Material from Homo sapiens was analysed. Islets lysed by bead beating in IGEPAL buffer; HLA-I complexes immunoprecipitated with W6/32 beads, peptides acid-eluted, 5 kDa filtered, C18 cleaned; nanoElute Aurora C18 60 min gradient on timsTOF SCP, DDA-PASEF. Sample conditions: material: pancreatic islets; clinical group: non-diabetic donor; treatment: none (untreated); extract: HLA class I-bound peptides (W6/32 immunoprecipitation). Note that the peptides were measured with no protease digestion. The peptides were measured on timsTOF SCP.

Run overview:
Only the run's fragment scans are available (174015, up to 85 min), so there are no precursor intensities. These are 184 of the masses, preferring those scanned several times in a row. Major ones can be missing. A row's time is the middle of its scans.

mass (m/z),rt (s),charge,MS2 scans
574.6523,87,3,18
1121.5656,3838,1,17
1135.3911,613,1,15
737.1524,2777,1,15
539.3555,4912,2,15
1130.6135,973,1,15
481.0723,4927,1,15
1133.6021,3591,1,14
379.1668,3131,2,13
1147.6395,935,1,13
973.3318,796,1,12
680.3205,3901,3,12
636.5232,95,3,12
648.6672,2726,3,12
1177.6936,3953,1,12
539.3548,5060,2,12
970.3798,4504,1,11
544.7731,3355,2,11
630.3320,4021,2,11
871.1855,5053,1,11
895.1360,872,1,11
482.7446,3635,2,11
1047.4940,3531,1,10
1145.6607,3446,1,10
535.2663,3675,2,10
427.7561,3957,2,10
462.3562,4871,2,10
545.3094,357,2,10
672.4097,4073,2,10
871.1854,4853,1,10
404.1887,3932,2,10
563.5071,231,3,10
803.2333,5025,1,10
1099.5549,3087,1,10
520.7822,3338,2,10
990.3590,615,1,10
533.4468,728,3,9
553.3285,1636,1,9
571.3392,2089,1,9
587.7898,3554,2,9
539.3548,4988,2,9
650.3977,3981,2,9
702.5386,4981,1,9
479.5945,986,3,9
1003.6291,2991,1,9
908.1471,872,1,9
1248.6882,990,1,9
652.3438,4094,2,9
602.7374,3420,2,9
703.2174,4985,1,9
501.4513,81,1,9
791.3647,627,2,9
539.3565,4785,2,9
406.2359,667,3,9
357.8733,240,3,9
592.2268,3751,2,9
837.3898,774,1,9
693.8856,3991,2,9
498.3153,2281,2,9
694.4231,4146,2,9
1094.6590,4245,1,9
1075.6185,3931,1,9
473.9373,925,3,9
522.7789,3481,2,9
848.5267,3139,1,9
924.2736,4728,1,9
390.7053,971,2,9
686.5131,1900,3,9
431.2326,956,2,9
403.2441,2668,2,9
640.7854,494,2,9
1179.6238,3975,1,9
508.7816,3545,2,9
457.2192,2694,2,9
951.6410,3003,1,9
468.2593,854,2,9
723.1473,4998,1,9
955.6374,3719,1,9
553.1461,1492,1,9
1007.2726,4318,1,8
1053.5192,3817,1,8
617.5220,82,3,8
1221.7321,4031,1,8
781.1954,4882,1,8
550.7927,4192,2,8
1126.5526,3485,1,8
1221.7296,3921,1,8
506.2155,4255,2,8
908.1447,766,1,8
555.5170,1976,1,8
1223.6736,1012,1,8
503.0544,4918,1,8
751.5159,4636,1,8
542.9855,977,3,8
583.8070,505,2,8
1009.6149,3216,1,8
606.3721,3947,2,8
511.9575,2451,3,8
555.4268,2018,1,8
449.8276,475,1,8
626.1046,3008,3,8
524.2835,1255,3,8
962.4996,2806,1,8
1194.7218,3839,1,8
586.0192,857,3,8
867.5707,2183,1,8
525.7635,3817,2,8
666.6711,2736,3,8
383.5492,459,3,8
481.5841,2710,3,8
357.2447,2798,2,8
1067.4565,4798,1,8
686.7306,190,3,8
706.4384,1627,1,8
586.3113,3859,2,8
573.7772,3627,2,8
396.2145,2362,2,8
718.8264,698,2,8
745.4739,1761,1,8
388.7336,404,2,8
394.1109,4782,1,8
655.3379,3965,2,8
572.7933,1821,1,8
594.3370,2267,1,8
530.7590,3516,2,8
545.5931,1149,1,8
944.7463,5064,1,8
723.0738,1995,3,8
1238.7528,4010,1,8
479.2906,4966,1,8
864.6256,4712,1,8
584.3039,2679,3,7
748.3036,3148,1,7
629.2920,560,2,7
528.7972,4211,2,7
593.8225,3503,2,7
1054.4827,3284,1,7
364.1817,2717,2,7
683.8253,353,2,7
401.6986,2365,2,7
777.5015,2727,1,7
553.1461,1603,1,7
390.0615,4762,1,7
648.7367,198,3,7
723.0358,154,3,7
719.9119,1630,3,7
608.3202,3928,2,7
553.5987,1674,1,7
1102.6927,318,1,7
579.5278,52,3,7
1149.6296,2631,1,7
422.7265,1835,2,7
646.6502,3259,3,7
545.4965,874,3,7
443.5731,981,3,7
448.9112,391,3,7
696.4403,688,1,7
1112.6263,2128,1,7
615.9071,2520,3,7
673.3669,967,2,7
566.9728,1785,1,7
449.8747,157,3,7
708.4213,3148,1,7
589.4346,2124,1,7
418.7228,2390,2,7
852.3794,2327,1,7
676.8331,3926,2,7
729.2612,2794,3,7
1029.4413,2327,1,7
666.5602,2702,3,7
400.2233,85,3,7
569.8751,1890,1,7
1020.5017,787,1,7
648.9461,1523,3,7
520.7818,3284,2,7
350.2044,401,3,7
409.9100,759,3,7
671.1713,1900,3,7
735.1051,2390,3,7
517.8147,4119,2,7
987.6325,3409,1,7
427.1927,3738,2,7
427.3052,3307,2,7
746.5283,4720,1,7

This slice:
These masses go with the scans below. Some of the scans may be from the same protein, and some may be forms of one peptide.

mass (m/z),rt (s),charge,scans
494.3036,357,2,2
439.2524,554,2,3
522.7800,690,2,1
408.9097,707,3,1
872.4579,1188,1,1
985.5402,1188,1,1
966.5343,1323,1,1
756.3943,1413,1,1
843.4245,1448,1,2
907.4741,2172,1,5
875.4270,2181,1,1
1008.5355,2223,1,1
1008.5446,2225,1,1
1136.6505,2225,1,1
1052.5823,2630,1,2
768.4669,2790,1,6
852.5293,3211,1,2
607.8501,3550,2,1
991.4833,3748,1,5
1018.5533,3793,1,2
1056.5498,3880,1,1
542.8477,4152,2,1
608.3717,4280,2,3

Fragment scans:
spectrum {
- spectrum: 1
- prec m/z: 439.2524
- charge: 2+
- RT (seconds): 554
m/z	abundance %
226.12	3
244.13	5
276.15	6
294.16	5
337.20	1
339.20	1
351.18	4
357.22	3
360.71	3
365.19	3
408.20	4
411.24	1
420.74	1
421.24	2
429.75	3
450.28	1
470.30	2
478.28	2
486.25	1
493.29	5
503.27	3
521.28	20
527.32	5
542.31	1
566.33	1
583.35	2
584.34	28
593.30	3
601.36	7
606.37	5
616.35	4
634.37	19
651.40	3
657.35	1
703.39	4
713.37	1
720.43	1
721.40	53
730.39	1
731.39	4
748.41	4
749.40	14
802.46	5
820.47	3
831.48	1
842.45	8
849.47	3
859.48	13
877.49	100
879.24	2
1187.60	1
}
What each peak is: none made
Match: no reliable match

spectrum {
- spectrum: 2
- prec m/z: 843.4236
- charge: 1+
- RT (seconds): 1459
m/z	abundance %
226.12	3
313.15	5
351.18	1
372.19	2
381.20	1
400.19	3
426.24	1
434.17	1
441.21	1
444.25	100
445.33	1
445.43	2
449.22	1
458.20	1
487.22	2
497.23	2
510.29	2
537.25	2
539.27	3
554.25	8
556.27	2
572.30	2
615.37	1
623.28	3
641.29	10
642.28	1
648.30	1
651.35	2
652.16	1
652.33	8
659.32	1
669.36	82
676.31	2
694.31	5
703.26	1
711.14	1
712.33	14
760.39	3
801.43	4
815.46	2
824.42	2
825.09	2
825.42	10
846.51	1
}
What each peak is: {"y5": 444.25, "y6": 572.30, "y7": 669.36, "b4": 400.19, "b5": 497.23, "b6": 554.25, "b7": 641.29, "b8": 712.33, "y5-H2O": 426.24, "y7-H2O": 651.35, "y7-NH3": 652.33, "b7-H2O": 623.28, "b8-H2O": 694.31, "a4": 372.19, "precursor-H2O": 825.42, "int(PQ)": 226.12, "int(SPQ)": 313.15}
Match: SSPQPGSAL
P(correct): 0.99
Source protein: AT-rich interactive domain-containing protein 1A (ARID1A, O14497)

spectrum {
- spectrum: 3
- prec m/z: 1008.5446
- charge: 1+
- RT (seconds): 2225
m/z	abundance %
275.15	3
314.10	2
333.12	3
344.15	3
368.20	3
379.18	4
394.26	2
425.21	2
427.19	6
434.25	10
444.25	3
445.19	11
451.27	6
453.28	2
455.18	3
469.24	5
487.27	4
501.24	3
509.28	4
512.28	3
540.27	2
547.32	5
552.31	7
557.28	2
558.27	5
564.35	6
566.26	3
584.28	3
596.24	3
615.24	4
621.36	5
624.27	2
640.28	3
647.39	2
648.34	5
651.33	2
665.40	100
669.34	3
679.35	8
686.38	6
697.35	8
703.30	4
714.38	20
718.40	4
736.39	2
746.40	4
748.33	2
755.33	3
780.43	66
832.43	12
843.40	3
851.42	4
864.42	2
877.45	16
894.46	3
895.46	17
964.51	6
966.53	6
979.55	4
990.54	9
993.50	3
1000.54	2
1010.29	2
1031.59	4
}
What each peak is: {"y3": 451.27, "y4": 564.35, "y5": 665.40, "y6": 780.43, "y7": 895.46, "b3": 344.15, "b4": 445.19, "b5": 558.27, "b6": 714.38, "b7": 877.45, "y4-NH3": 547.32, "y5-H2O": 647.39, "b5-H2O": 540.27, "b6-NH3": 697.35, "a6": 686.38, "precursor-H2O": 990.54}
Match: IDDTIRYL
P(correct): 0.99
Source protein: WD repeat-containing protein 82 (WDR82, Q6UXN9)

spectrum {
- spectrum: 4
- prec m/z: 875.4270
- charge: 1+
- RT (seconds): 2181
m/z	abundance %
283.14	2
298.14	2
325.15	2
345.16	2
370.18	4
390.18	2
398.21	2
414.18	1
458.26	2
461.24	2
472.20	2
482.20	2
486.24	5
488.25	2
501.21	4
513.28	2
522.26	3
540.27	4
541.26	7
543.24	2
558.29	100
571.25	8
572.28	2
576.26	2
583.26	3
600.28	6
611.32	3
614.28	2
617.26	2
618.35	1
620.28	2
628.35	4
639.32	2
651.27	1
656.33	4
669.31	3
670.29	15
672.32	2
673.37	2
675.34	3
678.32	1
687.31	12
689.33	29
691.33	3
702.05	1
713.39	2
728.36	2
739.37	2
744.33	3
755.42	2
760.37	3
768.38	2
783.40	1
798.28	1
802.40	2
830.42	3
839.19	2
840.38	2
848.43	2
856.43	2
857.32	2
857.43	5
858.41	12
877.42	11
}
What each peak is: {"y5": 461.24, "y6": 558.29, "y7": 689.33, "b5": 486.24, "b6": 600.28, "b7": 687.31, "b8": 744.33, "y6-H2O": 540.27, "y6-NH3": 541.26, "y7-NH3": 672.32, "b6-NH3": 583.26, "b7-H2O": 669.31, "b7-NH3": 670.29, "a6": 572.28, "precursor-H2O": 857.43, "precursor-NH3": 858.41, "int(PAN)": 283.14, "int(PANS)": 370.18, "int(MPAN)": 414.18}
Match: SVMPANSGL
P(correct): 0.99
Source protein: Zinc finger C3H1 domain-containing protein (ZFC3H1, O60293)

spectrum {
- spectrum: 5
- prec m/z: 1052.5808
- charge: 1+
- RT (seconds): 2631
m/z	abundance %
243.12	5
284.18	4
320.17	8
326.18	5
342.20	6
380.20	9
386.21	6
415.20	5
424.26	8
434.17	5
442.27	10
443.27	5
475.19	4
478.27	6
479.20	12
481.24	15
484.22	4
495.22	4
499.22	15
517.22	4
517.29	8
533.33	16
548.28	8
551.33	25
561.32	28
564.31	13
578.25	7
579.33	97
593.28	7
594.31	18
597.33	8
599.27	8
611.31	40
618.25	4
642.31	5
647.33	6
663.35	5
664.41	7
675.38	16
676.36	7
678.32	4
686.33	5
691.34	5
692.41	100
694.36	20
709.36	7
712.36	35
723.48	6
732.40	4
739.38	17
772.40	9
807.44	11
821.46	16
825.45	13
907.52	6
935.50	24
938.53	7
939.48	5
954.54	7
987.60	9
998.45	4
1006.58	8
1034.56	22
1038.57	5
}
What each peak is: {"y5": 611.31, "y6": 712.36, "y7": 825.45, "y8": 938.53, "b4": 442.27, "b5": 579.33, "b6": 692.41, "b7": 821.46, "b8": 935.50, "y6-H2O": 694.36, "y7-H2O": 807.44, "b4-H2O": 424.26, "b5-H2O": 561.32, "b6-NH3": 675.38, "a5": 551.33, "a6": 664.41, "precursor-H2O": 1034.56, "int(HIE)": 380.20, "int(THIE)": 481.24, "b4 M+1": 443.27}
Match: NLLTHIENV
P(correct): 0.99
Source protein: PHD finger protein 20-like protein 1 (PHF20L1, A8MW92)

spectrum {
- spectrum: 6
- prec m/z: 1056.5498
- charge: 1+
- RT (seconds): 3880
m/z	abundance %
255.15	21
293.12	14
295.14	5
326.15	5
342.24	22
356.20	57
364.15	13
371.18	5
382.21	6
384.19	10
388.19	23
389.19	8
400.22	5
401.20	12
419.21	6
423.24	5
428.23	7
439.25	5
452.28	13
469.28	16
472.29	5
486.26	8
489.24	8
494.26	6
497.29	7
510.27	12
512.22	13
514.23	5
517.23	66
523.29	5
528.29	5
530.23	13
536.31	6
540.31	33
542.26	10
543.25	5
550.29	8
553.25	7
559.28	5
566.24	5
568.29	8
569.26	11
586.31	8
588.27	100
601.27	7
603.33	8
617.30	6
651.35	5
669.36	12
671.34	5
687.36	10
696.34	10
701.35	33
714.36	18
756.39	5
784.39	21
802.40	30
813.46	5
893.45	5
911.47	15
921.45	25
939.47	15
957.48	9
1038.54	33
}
What each peak is: {"y2": 255.15, "y3": 356.20, "y4": 469.28, "y5": 540.31, "y6": 669.36, "b3": 388.19, "b4": 517.23, "b5": 588.27, "b6": 701.35, "b7": 802.40, "b8": 939.47, "y6-H2O": 651.35, "b7-H2O": 784.39, "b8-H2O": 921.45, "a4": 489.24, "a8": 911.47, "precursor-H2O": 1038.54, "int(YE)": 293.12, "int(YEA)": 364.15, "int(ALTH)": 423.24, "b3 M+1": 389.19}
Match: (-17.03)-QLYEALTHV
P(correct): 0.99
Source protein: cGMP-specific 3',5'-cyclic phosphodiesterase (PDE5A, O76074)

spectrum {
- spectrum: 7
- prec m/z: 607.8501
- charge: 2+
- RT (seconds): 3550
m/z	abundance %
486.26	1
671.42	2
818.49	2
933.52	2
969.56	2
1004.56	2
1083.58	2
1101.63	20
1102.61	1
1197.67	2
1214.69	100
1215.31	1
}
What each peak is: {"y6": 671.42, "y7": 818.49, "y8": 933.52, "y9": 1004.56, "y10": 1101.63, "b9": 969.56, "b10": 1083.58, "precursor": 1214.69}
Match: LPADFGRLVNL
P(correct): 0.98
Source protein: Leucine-rich repeat-containing protein 59 (LRRC59, Q96AG4)

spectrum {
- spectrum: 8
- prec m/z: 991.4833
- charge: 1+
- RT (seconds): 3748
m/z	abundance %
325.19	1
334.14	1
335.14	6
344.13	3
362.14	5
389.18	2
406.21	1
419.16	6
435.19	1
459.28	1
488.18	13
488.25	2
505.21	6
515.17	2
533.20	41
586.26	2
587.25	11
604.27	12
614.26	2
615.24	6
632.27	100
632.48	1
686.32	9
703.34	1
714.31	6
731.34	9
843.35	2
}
What each peak is: {"y4": 459.28, "b3": 362.14, "b4": 419.16, "b5": 533.20, "b6": 632.27, "b7": 731.34, "b6-H2O": 614.26, "b6-NH3": 615.24, "b7-NH3": 714.31, "b8-NH3": 843.35, "a3": 334.14, "a5": 505.21, "a6": 604.27, "a7": 703.34, "int(YGN)": 335.14}
Match: (-17.03)-QSYGNVVEL
P(correct): 0.99
Source protein: Ras GTPase-activating protein-binding protein 1 (G3BP1, Q13283)

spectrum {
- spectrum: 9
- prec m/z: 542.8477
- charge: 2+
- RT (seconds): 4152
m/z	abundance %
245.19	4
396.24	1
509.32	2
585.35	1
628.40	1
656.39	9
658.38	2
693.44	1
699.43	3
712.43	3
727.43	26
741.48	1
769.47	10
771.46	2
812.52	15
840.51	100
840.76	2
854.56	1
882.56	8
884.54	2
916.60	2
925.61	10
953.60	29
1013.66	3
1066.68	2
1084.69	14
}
What each peak is: {"y2": 245.19, "y8": 916.60, "y9": 1013.66, "b4": 396.24, "b5": 509.32, "b6": 656.39, "b7": 727.43, "b8": 840.51, "b9": 953.60, "a6": 628.40, "a7": 699.43, "a8": 812.52, "a9": 925.61, "precursor": 1084.69, "int(PARLF)": 585.35}
Match: APARLFALLL
P(correct): 0.99
Source protein: Syndecan-4 (SDC4, P31431)

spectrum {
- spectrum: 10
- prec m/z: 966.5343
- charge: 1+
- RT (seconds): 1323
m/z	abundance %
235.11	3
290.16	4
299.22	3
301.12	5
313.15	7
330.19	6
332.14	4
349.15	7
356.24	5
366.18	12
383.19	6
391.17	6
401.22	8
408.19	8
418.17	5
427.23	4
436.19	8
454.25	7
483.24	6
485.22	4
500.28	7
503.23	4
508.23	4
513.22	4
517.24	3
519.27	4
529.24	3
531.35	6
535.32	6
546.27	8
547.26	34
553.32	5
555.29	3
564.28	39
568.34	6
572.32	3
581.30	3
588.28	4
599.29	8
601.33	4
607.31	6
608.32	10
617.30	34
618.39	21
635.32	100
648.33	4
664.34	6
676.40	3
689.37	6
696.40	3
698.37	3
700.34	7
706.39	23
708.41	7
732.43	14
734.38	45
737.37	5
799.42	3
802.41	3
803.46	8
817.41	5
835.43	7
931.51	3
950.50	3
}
What each peak is: {"y5": 531.35, "y6": 618.39, "y7": 732.43, "b2": 235.11, "b3": 349.15, "b4": 436.19, "b5": 564.28, "b6": 635.32, "b7": 734.38, "b8": 835.43, "b4-H2O": 418.17, "b5-H2O": 546.27, "b5-NH3": 547.26, "b6-H2O": 617.30, "a4": 408.19, "a7": 706.39, "int(ANSK)": 401.22}
Match: YANSKAVTL
P(correct): 0.99
Source protein: WD repeat-containing protein 82 (WDR82, Q6UXN9)

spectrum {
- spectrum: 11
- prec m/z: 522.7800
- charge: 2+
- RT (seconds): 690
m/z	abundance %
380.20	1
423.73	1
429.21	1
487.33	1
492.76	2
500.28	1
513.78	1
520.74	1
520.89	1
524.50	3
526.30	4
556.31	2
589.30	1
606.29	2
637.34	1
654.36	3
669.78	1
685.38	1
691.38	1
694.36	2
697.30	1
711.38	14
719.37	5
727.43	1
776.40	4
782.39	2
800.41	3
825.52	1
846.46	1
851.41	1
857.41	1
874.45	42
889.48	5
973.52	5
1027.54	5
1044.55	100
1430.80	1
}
What each peak is: {"y4": 526.30, "y5": 654.36, "y6": 711.38, "y7": 874.45, "y8": 973.52, "b7": 776.40, "b8": 889.48, "y3-H2O": 380.20, "y6-NH3": 694.36, "y7-NH3": 857.41, "y7-NH3^2": 429.21, "precursor-H2O^2": 513.78, "precursor": 1044.55}
Match: AVYGQKEIH
P(correct): 0.99
Source protein: Ras GTPase-activating protein-binding protein 1 (G3BP1, Q13283)

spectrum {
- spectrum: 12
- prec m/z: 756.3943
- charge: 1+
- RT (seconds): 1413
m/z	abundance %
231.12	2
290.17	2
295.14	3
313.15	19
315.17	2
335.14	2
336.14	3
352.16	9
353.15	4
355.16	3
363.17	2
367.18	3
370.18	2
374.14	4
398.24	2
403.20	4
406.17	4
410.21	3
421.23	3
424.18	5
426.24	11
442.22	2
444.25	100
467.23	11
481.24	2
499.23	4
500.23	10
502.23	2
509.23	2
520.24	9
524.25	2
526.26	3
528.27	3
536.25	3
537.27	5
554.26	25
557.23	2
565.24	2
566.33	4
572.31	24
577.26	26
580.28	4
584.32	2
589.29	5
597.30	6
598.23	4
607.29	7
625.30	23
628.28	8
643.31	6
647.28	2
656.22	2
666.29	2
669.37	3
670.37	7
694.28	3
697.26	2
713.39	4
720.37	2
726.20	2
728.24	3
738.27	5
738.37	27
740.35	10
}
Against scan 2, this peptide measures about 87.03 Da lighter. Recurring here: scan 2's y5, y6 and y7. Shifted by that mass: that scan's b4 to 313.15 (b3 here), b5 to 410.21 (b4 here), b6 to 467.23 (b5 here), b7 to 554.26 (b6 here), b8 to 625.30 (b7 here).
What each peak is: {"y3": 290.17, "y5": 444.25, "y6": 572.31, "y7": 669.37, "b3": 313.15, "b4": 410.21, "b5": 467.23, "b6": 554.26, "b7": 625.30, "y5-H2O": 426.24, "b6-H2O": 536.25, "b7-H2O": 607.29, "a7": 597.30, "precursor-H2O": 738.37, "int(QPGS)": 370.18}
Match: SPQPGSAL
P(correct): 0.95
Source protein: AT-rich interactive domain-containing protein 1A (ARID1A, O14497)

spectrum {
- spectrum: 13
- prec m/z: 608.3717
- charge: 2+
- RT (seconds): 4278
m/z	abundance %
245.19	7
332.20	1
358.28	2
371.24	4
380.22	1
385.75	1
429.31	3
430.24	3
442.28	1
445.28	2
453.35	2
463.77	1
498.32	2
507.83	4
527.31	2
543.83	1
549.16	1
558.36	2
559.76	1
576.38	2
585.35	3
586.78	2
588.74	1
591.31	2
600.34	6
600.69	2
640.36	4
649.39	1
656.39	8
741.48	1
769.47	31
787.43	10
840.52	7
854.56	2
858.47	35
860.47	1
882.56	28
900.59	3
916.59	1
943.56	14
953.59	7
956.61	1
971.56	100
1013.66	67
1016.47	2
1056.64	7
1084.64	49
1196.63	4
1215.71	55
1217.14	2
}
Compared with scan 9, this peptide measures about 131.05 Da heavier. Shared peaks include that scan's y2, y8 and y9. Shifted by that mass: scan 9's b5 to 640.36 (b6 here), b6 to 787.43 (b7 here), b7 to 858.47 (b8 here), b8 to 971.56 (b9 here), b9 to 1084.64 (b10 here).
What each peak is: {"y2": 245.19, "y3": 358.28, "y4": 429.31, "y5": 576.38, "y8": 916.59, "y9": 1013.66, "b6": 640.36, "b7": 787.43, "b8": 858.47, "b9": 971.56, "b10": 1084.64, "a9": 943.56, "a10": 1056.64, "int(LFA)": 332.20, "int(LFAL)": 445.28, "int(PARLF)": 585.35, "int(PARLFA)": 656.39}
Match: MAPARLFALLL
P(correct): 0.99
Source protein: Syndecan-4 (SDC4, P31431)

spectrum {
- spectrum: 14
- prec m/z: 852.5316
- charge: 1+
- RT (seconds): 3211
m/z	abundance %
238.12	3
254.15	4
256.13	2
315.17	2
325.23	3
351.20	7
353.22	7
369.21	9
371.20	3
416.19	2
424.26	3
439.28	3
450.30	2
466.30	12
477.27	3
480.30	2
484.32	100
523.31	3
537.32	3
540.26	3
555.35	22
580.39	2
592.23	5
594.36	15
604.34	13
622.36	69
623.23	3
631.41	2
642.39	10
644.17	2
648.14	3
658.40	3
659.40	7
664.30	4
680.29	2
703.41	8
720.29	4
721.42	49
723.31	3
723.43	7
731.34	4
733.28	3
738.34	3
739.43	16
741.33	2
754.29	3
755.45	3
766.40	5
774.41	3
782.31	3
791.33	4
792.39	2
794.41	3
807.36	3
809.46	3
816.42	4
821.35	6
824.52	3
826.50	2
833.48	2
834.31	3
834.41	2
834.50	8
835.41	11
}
What each peak is: {"y5": 484.32, "y6": 555.35, "y7": 642.39, "y8": 739.43, "b4": 369.21, "b7": 622.36, "b8": 721.42, "b4-H2O": 351.20, "b7-H2O": 604.34, "b8-H2O": 703.41, "a7": 594.36, "precursor-H2O": 834.50, "int(PSA-H2O)": 238.12, "int(PGV)": 254.15, "int(PSA)": 256.13, "int(PGVV)": 353.22}
Match: LPSAPGVVL
P(correct): 0.98
Source protein: Coronin-7 (CORO7, P57737)

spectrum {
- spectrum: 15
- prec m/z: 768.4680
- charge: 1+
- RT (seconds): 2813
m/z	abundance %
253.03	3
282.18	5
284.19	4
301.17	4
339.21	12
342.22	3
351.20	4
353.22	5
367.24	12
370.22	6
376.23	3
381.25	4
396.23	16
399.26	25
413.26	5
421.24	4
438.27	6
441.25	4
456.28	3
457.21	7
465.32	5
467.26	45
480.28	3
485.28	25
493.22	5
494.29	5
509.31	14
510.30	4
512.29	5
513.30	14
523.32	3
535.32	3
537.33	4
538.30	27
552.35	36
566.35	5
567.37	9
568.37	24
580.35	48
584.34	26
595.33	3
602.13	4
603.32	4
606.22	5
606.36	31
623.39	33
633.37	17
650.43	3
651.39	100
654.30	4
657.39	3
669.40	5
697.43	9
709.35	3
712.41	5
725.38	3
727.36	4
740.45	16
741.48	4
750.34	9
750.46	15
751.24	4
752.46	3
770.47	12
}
What each peak is: {"y4": 399.26, "y5": 456.28, "y6": 513.30, "y7": 584.34, "y8": 697.43, "b5": 370.22, "b6": 467.26, "b7": 580.35, "b8": 651.39, "y4-H2O": 381.25, "b8-H2O": 633.37, "a5": 342.22, "a7": 552.35, "a8": 623.39, "precursor-H2O": 750.46, "int(GPLA)": 339.21}
Match: ALAGGPLAV
P(correct): 0.99
Source protein: Coronin-7 (CORO7, P57737)

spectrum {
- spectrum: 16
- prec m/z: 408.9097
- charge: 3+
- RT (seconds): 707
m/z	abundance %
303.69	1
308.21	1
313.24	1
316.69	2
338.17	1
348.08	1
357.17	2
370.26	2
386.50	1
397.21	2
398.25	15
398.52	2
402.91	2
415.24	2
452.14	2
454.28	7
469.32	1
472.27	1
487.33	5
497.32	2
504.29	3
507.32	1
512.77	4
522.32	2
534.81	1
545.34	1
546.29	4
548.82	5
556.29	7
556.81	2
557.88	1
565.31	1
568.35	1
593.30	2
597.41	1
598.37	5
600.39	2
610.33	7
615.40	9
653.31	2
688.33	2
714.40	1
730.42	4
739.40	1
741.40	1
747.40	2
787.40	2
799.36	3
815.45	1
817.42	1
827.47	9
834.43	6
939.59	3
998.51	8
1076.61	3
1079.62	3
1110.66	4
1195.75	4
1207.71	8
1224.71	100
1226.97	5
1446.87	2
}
What each peak is: {"y4": 487.33, "y5": 615.40, "y5^2": 308.21, "y6": 730.42, "y7": 827.47, "y9^2": 534.81, "b3": 398.25, "b5": 610.33, "b8^2": 504.29, "y4-H2O": 469.32, "y5-NH3": 598.37, "b5-NH3": 593.30, "a3": 370.26, "precursor-H2O^3": 402.91, "precursor": 1224.71, "int(DQL)": 357.17}
Match: RLQPDQLRAK
P(correct): 0.99
Source protein: Large ribosomal subunit protein mL37 (MRPL37, Q9BZE1)

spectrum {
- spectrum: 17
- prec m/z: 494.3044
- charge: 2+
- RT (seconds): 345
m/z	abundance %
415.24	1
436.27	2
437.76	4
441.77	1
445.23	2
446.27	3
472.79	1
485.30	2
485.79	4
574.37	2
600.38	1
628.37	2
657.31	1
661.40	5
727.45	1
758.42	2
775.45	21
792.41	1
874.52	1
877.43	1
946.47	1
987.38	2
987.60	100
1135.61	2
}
What each peak is: {"y4": 446.27, "y5": 574.37, "y6": 661.40, "y7": 775.45, "y8": 874.52, "y8^2": 437.76, "y7-NH3": 758.42, "precursor-H2O^2": 485.30, "precursor-NH3^2": 485.79, "precursor": 987.60}
Match: IVNSKAISR
P(correct): 0.99
Source protein: Receptor-interacting serine/threonine-protein kinase 3 (RIPK3, Q9Y572)

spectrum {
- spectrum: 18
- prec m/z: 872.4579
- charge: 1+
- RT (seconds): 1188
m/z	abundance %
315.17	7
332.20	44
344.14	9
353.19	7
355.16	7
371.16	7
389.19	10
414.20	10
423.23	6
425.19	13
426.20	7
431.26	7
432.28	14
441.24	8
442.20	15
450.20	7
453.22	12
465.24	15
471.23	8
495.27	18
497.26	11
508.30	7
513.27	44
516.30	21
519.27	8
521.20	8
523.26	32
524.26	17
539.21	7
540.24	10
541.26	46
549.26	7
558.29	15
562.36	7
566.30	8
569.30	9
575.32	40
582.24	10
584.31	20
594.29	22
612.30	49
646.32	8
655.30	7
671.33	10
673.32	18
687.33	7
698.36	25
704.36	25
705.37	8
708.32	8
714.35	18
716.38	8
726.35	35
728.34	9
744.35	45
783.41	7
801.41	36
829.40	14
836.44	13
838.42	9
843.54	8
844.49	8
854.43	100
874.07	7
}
What each peak is: {"y3": 332.20, "y4": 431.26, "y6": 575.32, "y7": 704.36, "y8": 801.41, "b4": 355.16, "b5": 442.20, "b6": 541.26, "b7": 612.30, "b8": 726.35, "y6-NH3": 558.29, "y7-NH3": 687.33, "y8-H2O": 783.41, "b6-H2O": 523.26, "b7-H2O": 594.29, "b8-H2O": 708.32, "a5": 414.20, "a6": 513.27, "a7": 584.31, "a8": 698.36, "precursor-H2O": 854.43, "int(GSVA)": 315.17, "int(PEGS)": 371.16, "b6-H2O M+1": 524.26}
Match: APEGSVANK
P(correct): 0.99
Source protein: Ras GTPase-activating protein-binding protein 1 (G3BP1, Q13283)

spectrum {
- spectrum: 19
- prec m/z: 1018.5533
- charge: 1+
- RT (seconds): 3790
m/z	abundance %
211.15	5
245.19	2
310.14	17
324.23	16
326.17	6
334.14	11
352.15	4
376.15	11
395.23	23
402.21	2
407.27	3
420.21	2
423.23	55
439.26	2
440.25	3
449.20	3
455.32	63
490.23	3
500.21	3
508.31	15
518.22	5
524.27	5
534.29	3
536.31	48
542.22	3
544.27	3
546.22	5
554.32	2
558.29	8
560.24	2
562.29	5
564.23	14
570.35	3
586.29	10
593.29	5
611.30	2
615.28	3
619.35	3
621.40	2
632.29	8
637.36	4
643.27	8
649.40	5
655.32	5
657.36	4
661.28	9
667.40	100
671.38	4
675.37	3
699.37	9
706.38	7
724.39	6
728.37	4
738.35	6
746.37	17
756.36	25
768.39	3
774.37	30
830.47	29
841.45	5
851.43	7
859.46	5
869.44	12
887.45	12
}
What each peak is: {"y2": 245.19, "y4": 455.32, "y5": 570.35, "y6": 667.40, "y7": 830.47, "b3": 352.15, "b4": 449.20, "b5": 564.23, "b6": 661.28, "b7": 774.37, "b8": 887.45, "y6-H2O": 649.40, "b5-H2O": 546.22, "b6-H2O": 643.27, "b7-H2O": 756.36, "b8-H2O": 869.44, "a7": 746.37, "a8": 859.46, "int(PI)": 211.15, "int(PDP)": 310.14, "int(PIL)": 324.23, "int(DPI)": 326.17, "int(YPD)": 376.15, "int(PDPI)": 423.23, "int(DPIL)": 439.26, "int(PDPIL)": 536.31}
Match: TSYPDPILL
P(correct): 0.99
Source protein: Tumor necrosis factor ligand superfamily member 10 (TNFSF10, P50591)

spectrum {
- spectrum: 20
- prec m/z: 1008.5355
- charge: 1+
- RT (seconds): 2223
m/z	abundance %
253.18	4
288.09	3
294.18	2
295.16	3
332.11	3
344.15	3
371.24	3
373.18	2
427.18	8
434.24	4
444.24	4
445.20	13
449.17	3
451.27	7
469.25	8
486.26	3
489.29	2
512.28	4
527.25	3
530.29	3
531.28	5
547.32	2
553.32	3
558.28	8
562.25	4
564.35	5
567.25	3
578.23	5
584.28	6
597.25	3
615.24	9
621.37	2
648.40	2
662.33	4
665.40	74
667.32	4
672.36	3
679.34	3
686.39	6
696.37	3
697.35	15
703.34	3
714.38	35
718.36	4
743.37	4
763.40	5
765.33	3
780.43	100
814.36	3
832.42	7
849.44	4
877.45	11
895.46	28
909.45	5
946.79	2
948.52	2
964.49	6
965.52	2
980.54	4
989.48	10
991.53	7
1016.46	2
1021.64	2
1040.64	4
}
The same precursor as scan 3 and at about the same time. Recurring here: scan 3's b5, b6, b7, y3, y4, y5, y6 and y7.
What each peak is: {"y2": 295.16, "y3": 451.27, "y4": 564.35, "y5": 665.40, "y6": 780.43, "y7": 895.46, "b3": 344.15, "b4": 445.20, "b5": 558.28, "b6": 714.38, "b7": 877.45, "y4-NH3": 547.32, "y6-NH3": 763.40, "b4-H2O": 427.18, "b6-H2O": 696.37, "b6-NH3": 697.35, "a5": 530.29, "a6": 686.39, "int(DDT)": 332.11, "int(TIR)": 371.24}
Match: IDDTIRYL
P(correct): 0.99
Source protein: WD repeat-containing protein 82 (WDR82, Q6UXN9)

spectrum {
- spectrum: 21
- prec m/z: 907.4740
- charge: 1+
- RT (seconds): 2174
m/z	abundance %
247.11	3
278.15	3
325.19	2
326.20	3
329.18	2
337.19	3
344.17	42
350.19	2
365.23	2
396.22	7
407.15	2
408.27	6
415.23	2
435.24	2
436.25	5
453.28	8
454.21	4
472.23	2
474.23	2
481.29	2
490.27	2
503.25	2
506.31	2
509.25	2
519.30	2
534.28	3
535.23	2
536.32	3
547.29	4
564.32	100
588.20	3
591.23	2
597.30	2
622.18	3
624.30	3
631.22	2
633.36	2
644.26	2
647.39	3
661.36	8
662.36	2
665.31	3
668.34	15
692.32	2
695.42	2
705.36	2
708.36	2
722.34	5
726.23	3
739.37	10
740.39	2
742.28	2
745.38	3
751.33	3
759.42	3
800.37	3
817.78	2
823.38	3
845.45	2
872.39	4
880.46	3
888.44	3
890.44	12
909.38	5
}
What each peak is: {"y2": 247.11, "y3": 344.17, "y4": 472.23, "y6": 668.34, "y7": 739.37, "b4": 337.19, "b5": 436.25, "b6": 564.32, "b7": 661.36, "y4-H2O": 454.21, "y7-NH3": 722.34, "b6-NH3": 547.29, "b8-H2O": 740.39, "a6": 536.32, "a7": 633.36, "precursor-NH3": 890.44, "int(PVQ)": 325.19, "int(APVQ)": 396.22, "int(PVQPP)": 519.30, "b7 M+1": 662.36}
Match: APAPVQPPM
P(correct): 0.99
Source protein: AT-rich interactive domain-containing protein 1A (ARID1A, O14497)

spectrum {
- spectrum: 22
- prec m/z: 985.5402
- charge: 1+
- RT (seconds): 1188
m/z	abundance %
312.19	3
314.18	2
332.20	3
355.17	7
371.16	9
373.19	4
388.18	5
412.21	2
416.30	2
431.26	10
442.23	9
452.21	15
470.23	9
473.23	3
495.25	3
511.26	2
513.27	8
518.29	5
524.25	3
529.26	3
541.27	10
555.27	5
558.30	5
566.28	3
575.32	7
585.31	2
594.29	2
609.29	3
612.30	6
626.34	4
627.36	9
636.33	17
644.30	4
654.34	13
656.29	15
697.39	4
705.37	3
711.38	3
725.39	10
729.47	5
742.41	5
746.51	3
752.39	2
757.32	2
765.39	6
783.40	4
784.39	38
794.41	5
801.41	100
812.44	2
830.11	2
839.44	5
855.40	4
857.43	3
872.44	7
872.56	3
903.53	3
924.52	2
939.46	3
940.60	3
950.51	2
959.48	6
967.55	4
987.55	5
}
Against scan 18, this peptide measures about 113.08 Da heavier. Shared peaks include that scan's y3, y4, y6 and y8. Moved by the same mass: that scan's b5 to 555.27 (b6 here), b6 to 654.34 (b7 here), b7 to 725.39 (b8 here), b8 to 839.44 (b9 here).
What each peak is: {"y3": 332.20, "y4": 431.26, "y5": 518.29, "y6": 575.32, "y8": 801.41, "y9": 872.44, "b6": 555.27, "b7": 654.34, "b8": 725.39, "b9": 839.44, "y3-H2O": 314.18, "y6-NH3": 558.30, "y8-H2O": 783.40, "y8-NH3": 784.39, "y9-NH3": 855.40, "b7-H2O": 636.33, "a7": 626.34, "a8": 697.39, "precursor-H2O": 967.55, "int(PEGS)": 371.16, "int(PEGSV)": 470.23, "int(PEGSVA)": 541.27}
Match: LAPEGSVANK
P(correct): 0.99
Source protein: Ras GTPase-activating protein-binding protein 1 (G3BP1, Q13283)

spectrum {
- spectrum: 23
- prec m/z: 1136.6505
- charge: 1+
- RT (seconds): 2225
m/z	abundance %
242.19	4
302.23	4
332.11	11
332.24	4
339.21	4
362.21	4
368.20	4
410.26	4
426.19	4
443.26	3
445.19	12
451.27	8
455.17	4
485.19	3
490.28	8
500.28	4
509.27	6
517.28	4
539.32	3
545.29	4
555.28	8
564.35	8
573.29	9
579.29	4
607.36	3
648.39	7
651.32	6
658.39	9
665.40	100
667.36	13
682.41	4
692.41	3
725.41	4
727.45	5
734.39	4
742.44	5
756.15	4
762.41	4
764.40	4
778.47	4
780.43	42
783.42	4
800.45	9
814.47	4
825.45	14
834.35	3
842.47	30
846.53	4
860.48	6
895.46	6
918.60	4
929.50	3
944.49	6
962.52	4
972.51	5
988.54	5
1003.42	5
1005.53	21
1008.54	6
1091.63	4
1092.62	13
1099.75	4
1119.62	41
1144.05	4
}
Against scan 3, this peptide measures about 128.11 Da heavier. The peaks in common include scan 3's y3, y4, y5, y6 and y7. Moved by the same mass: that scan's b4 to 573.29 (b5 here), b6 to 842.47 (b7 here), b7 to 1005.53 (b8 here).
What each peak is: {"y3": 451.27, "y4": 564.35, "y5": 665.40, "y6": 780.43, "y7": 895.46, "y8": 1008.54, "b2": 242.19, "b5": 573.29, "b7": 842.47, "b8": 1005.53, "y5-NH3": 648.39, "y6-H2O": 762.41, "b5-H2O": 555.28, "b7-NH3": 825.45, "b8-NH3": 988.54, "a5": 545.29, "a7": 814.47, "precursor-NH3": 1119.62, "int(DDT)": 332.11, "int(IDDT)": 445.19}
Match: KIDDTIRYL
P(correct): 0.99
Source protein: WD repeat-containing protein 82 (WDR82, Q6UXN9)

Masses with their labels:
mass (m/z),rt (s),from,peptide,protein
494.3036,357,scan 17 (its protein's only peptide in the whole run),IVNSKAISR,RIPK3 (rests on one peptide)
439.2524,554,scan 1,unlabelled,-
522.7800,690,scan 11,AVYGQKEIH,G3BP1
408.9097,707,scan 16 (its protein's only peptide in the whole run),RLQPDQLRAK,MRPL37 (rests on one peptide)
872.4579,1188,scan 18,APEGSVANK,G3BP1
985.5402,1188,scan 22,LAPEGSVANK,G3BP1
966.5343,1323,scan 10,YANSKAVTL,WDR82
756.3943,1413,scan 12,SPQPGSAL,ARID1A
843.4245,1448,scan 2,SSPQPGSAL,ARID1A
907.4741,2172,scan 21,APAPVQPPM,ARID1A
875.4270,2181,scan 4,SVMPANSGL,ZFC3H1
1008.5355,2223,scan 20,IDDTIRYL,WDR82
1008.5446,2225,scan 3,IDDTIRYL,WDR82
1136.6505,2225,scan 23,KIDDTIRYL,WDR82
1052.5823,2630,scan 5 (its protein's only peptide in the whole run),NLLTHIENV,PHF20L1 (rests on one peptide)
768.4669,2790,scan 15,ALAGGPLAV,CORO7
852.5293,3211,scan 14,LPSAPGVVL,CORO7
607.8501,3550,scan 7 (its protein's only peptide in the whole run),LPADFGRLVNL,LRRC59 (rests on one peptide)
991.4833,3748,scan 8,(-17.03)-QSYGNVVEL,G3BP1
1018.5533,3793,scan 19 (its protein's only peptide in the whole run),TSYPDPILL,TNFSF10 (rests on one peptide)
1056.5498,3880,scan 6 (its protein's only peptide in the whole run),(-17.03)-QLYEALTHV,PDE5A (rests on one peptide)
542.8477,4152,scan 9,APARLFALLL,SDC4
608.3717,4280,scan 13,MAPARLFALLL,SDC4

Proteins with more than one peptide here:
- Scans 2, 12 and 21: 3 peptides of AT-rich interactive domain-containing protein 1A (ARID1A, O14497). These scans cover residues 763-771 and 1626-1634 of its 2285 residues.
- Scans 3, 10, 20 and 23: 3 peptides of WD repeat-containing protein 82 (WDR82, Q6UXN9). These scans cover residues 84-92 and 235-243 of its 313 residues.
- Scans 8, 11, 18 and 22: 4 peptides of Ras GTPase-activating protein-binding protein 1 (G3BP1, Q13283). These scans cover residues 54-62, 114-123 and 361-369 of its 466 residues.
- Scans 9 and 13: 2 peptides of Syndecan-4 (SDC4, P31431). These scans cover residues 1-11 of its 198 residues.
- Scans 14 and 15: 2 peptides of Coronin-7 (CORO7, P57737). These scans cover residues 114-122 and 716-724 of its 925 residues.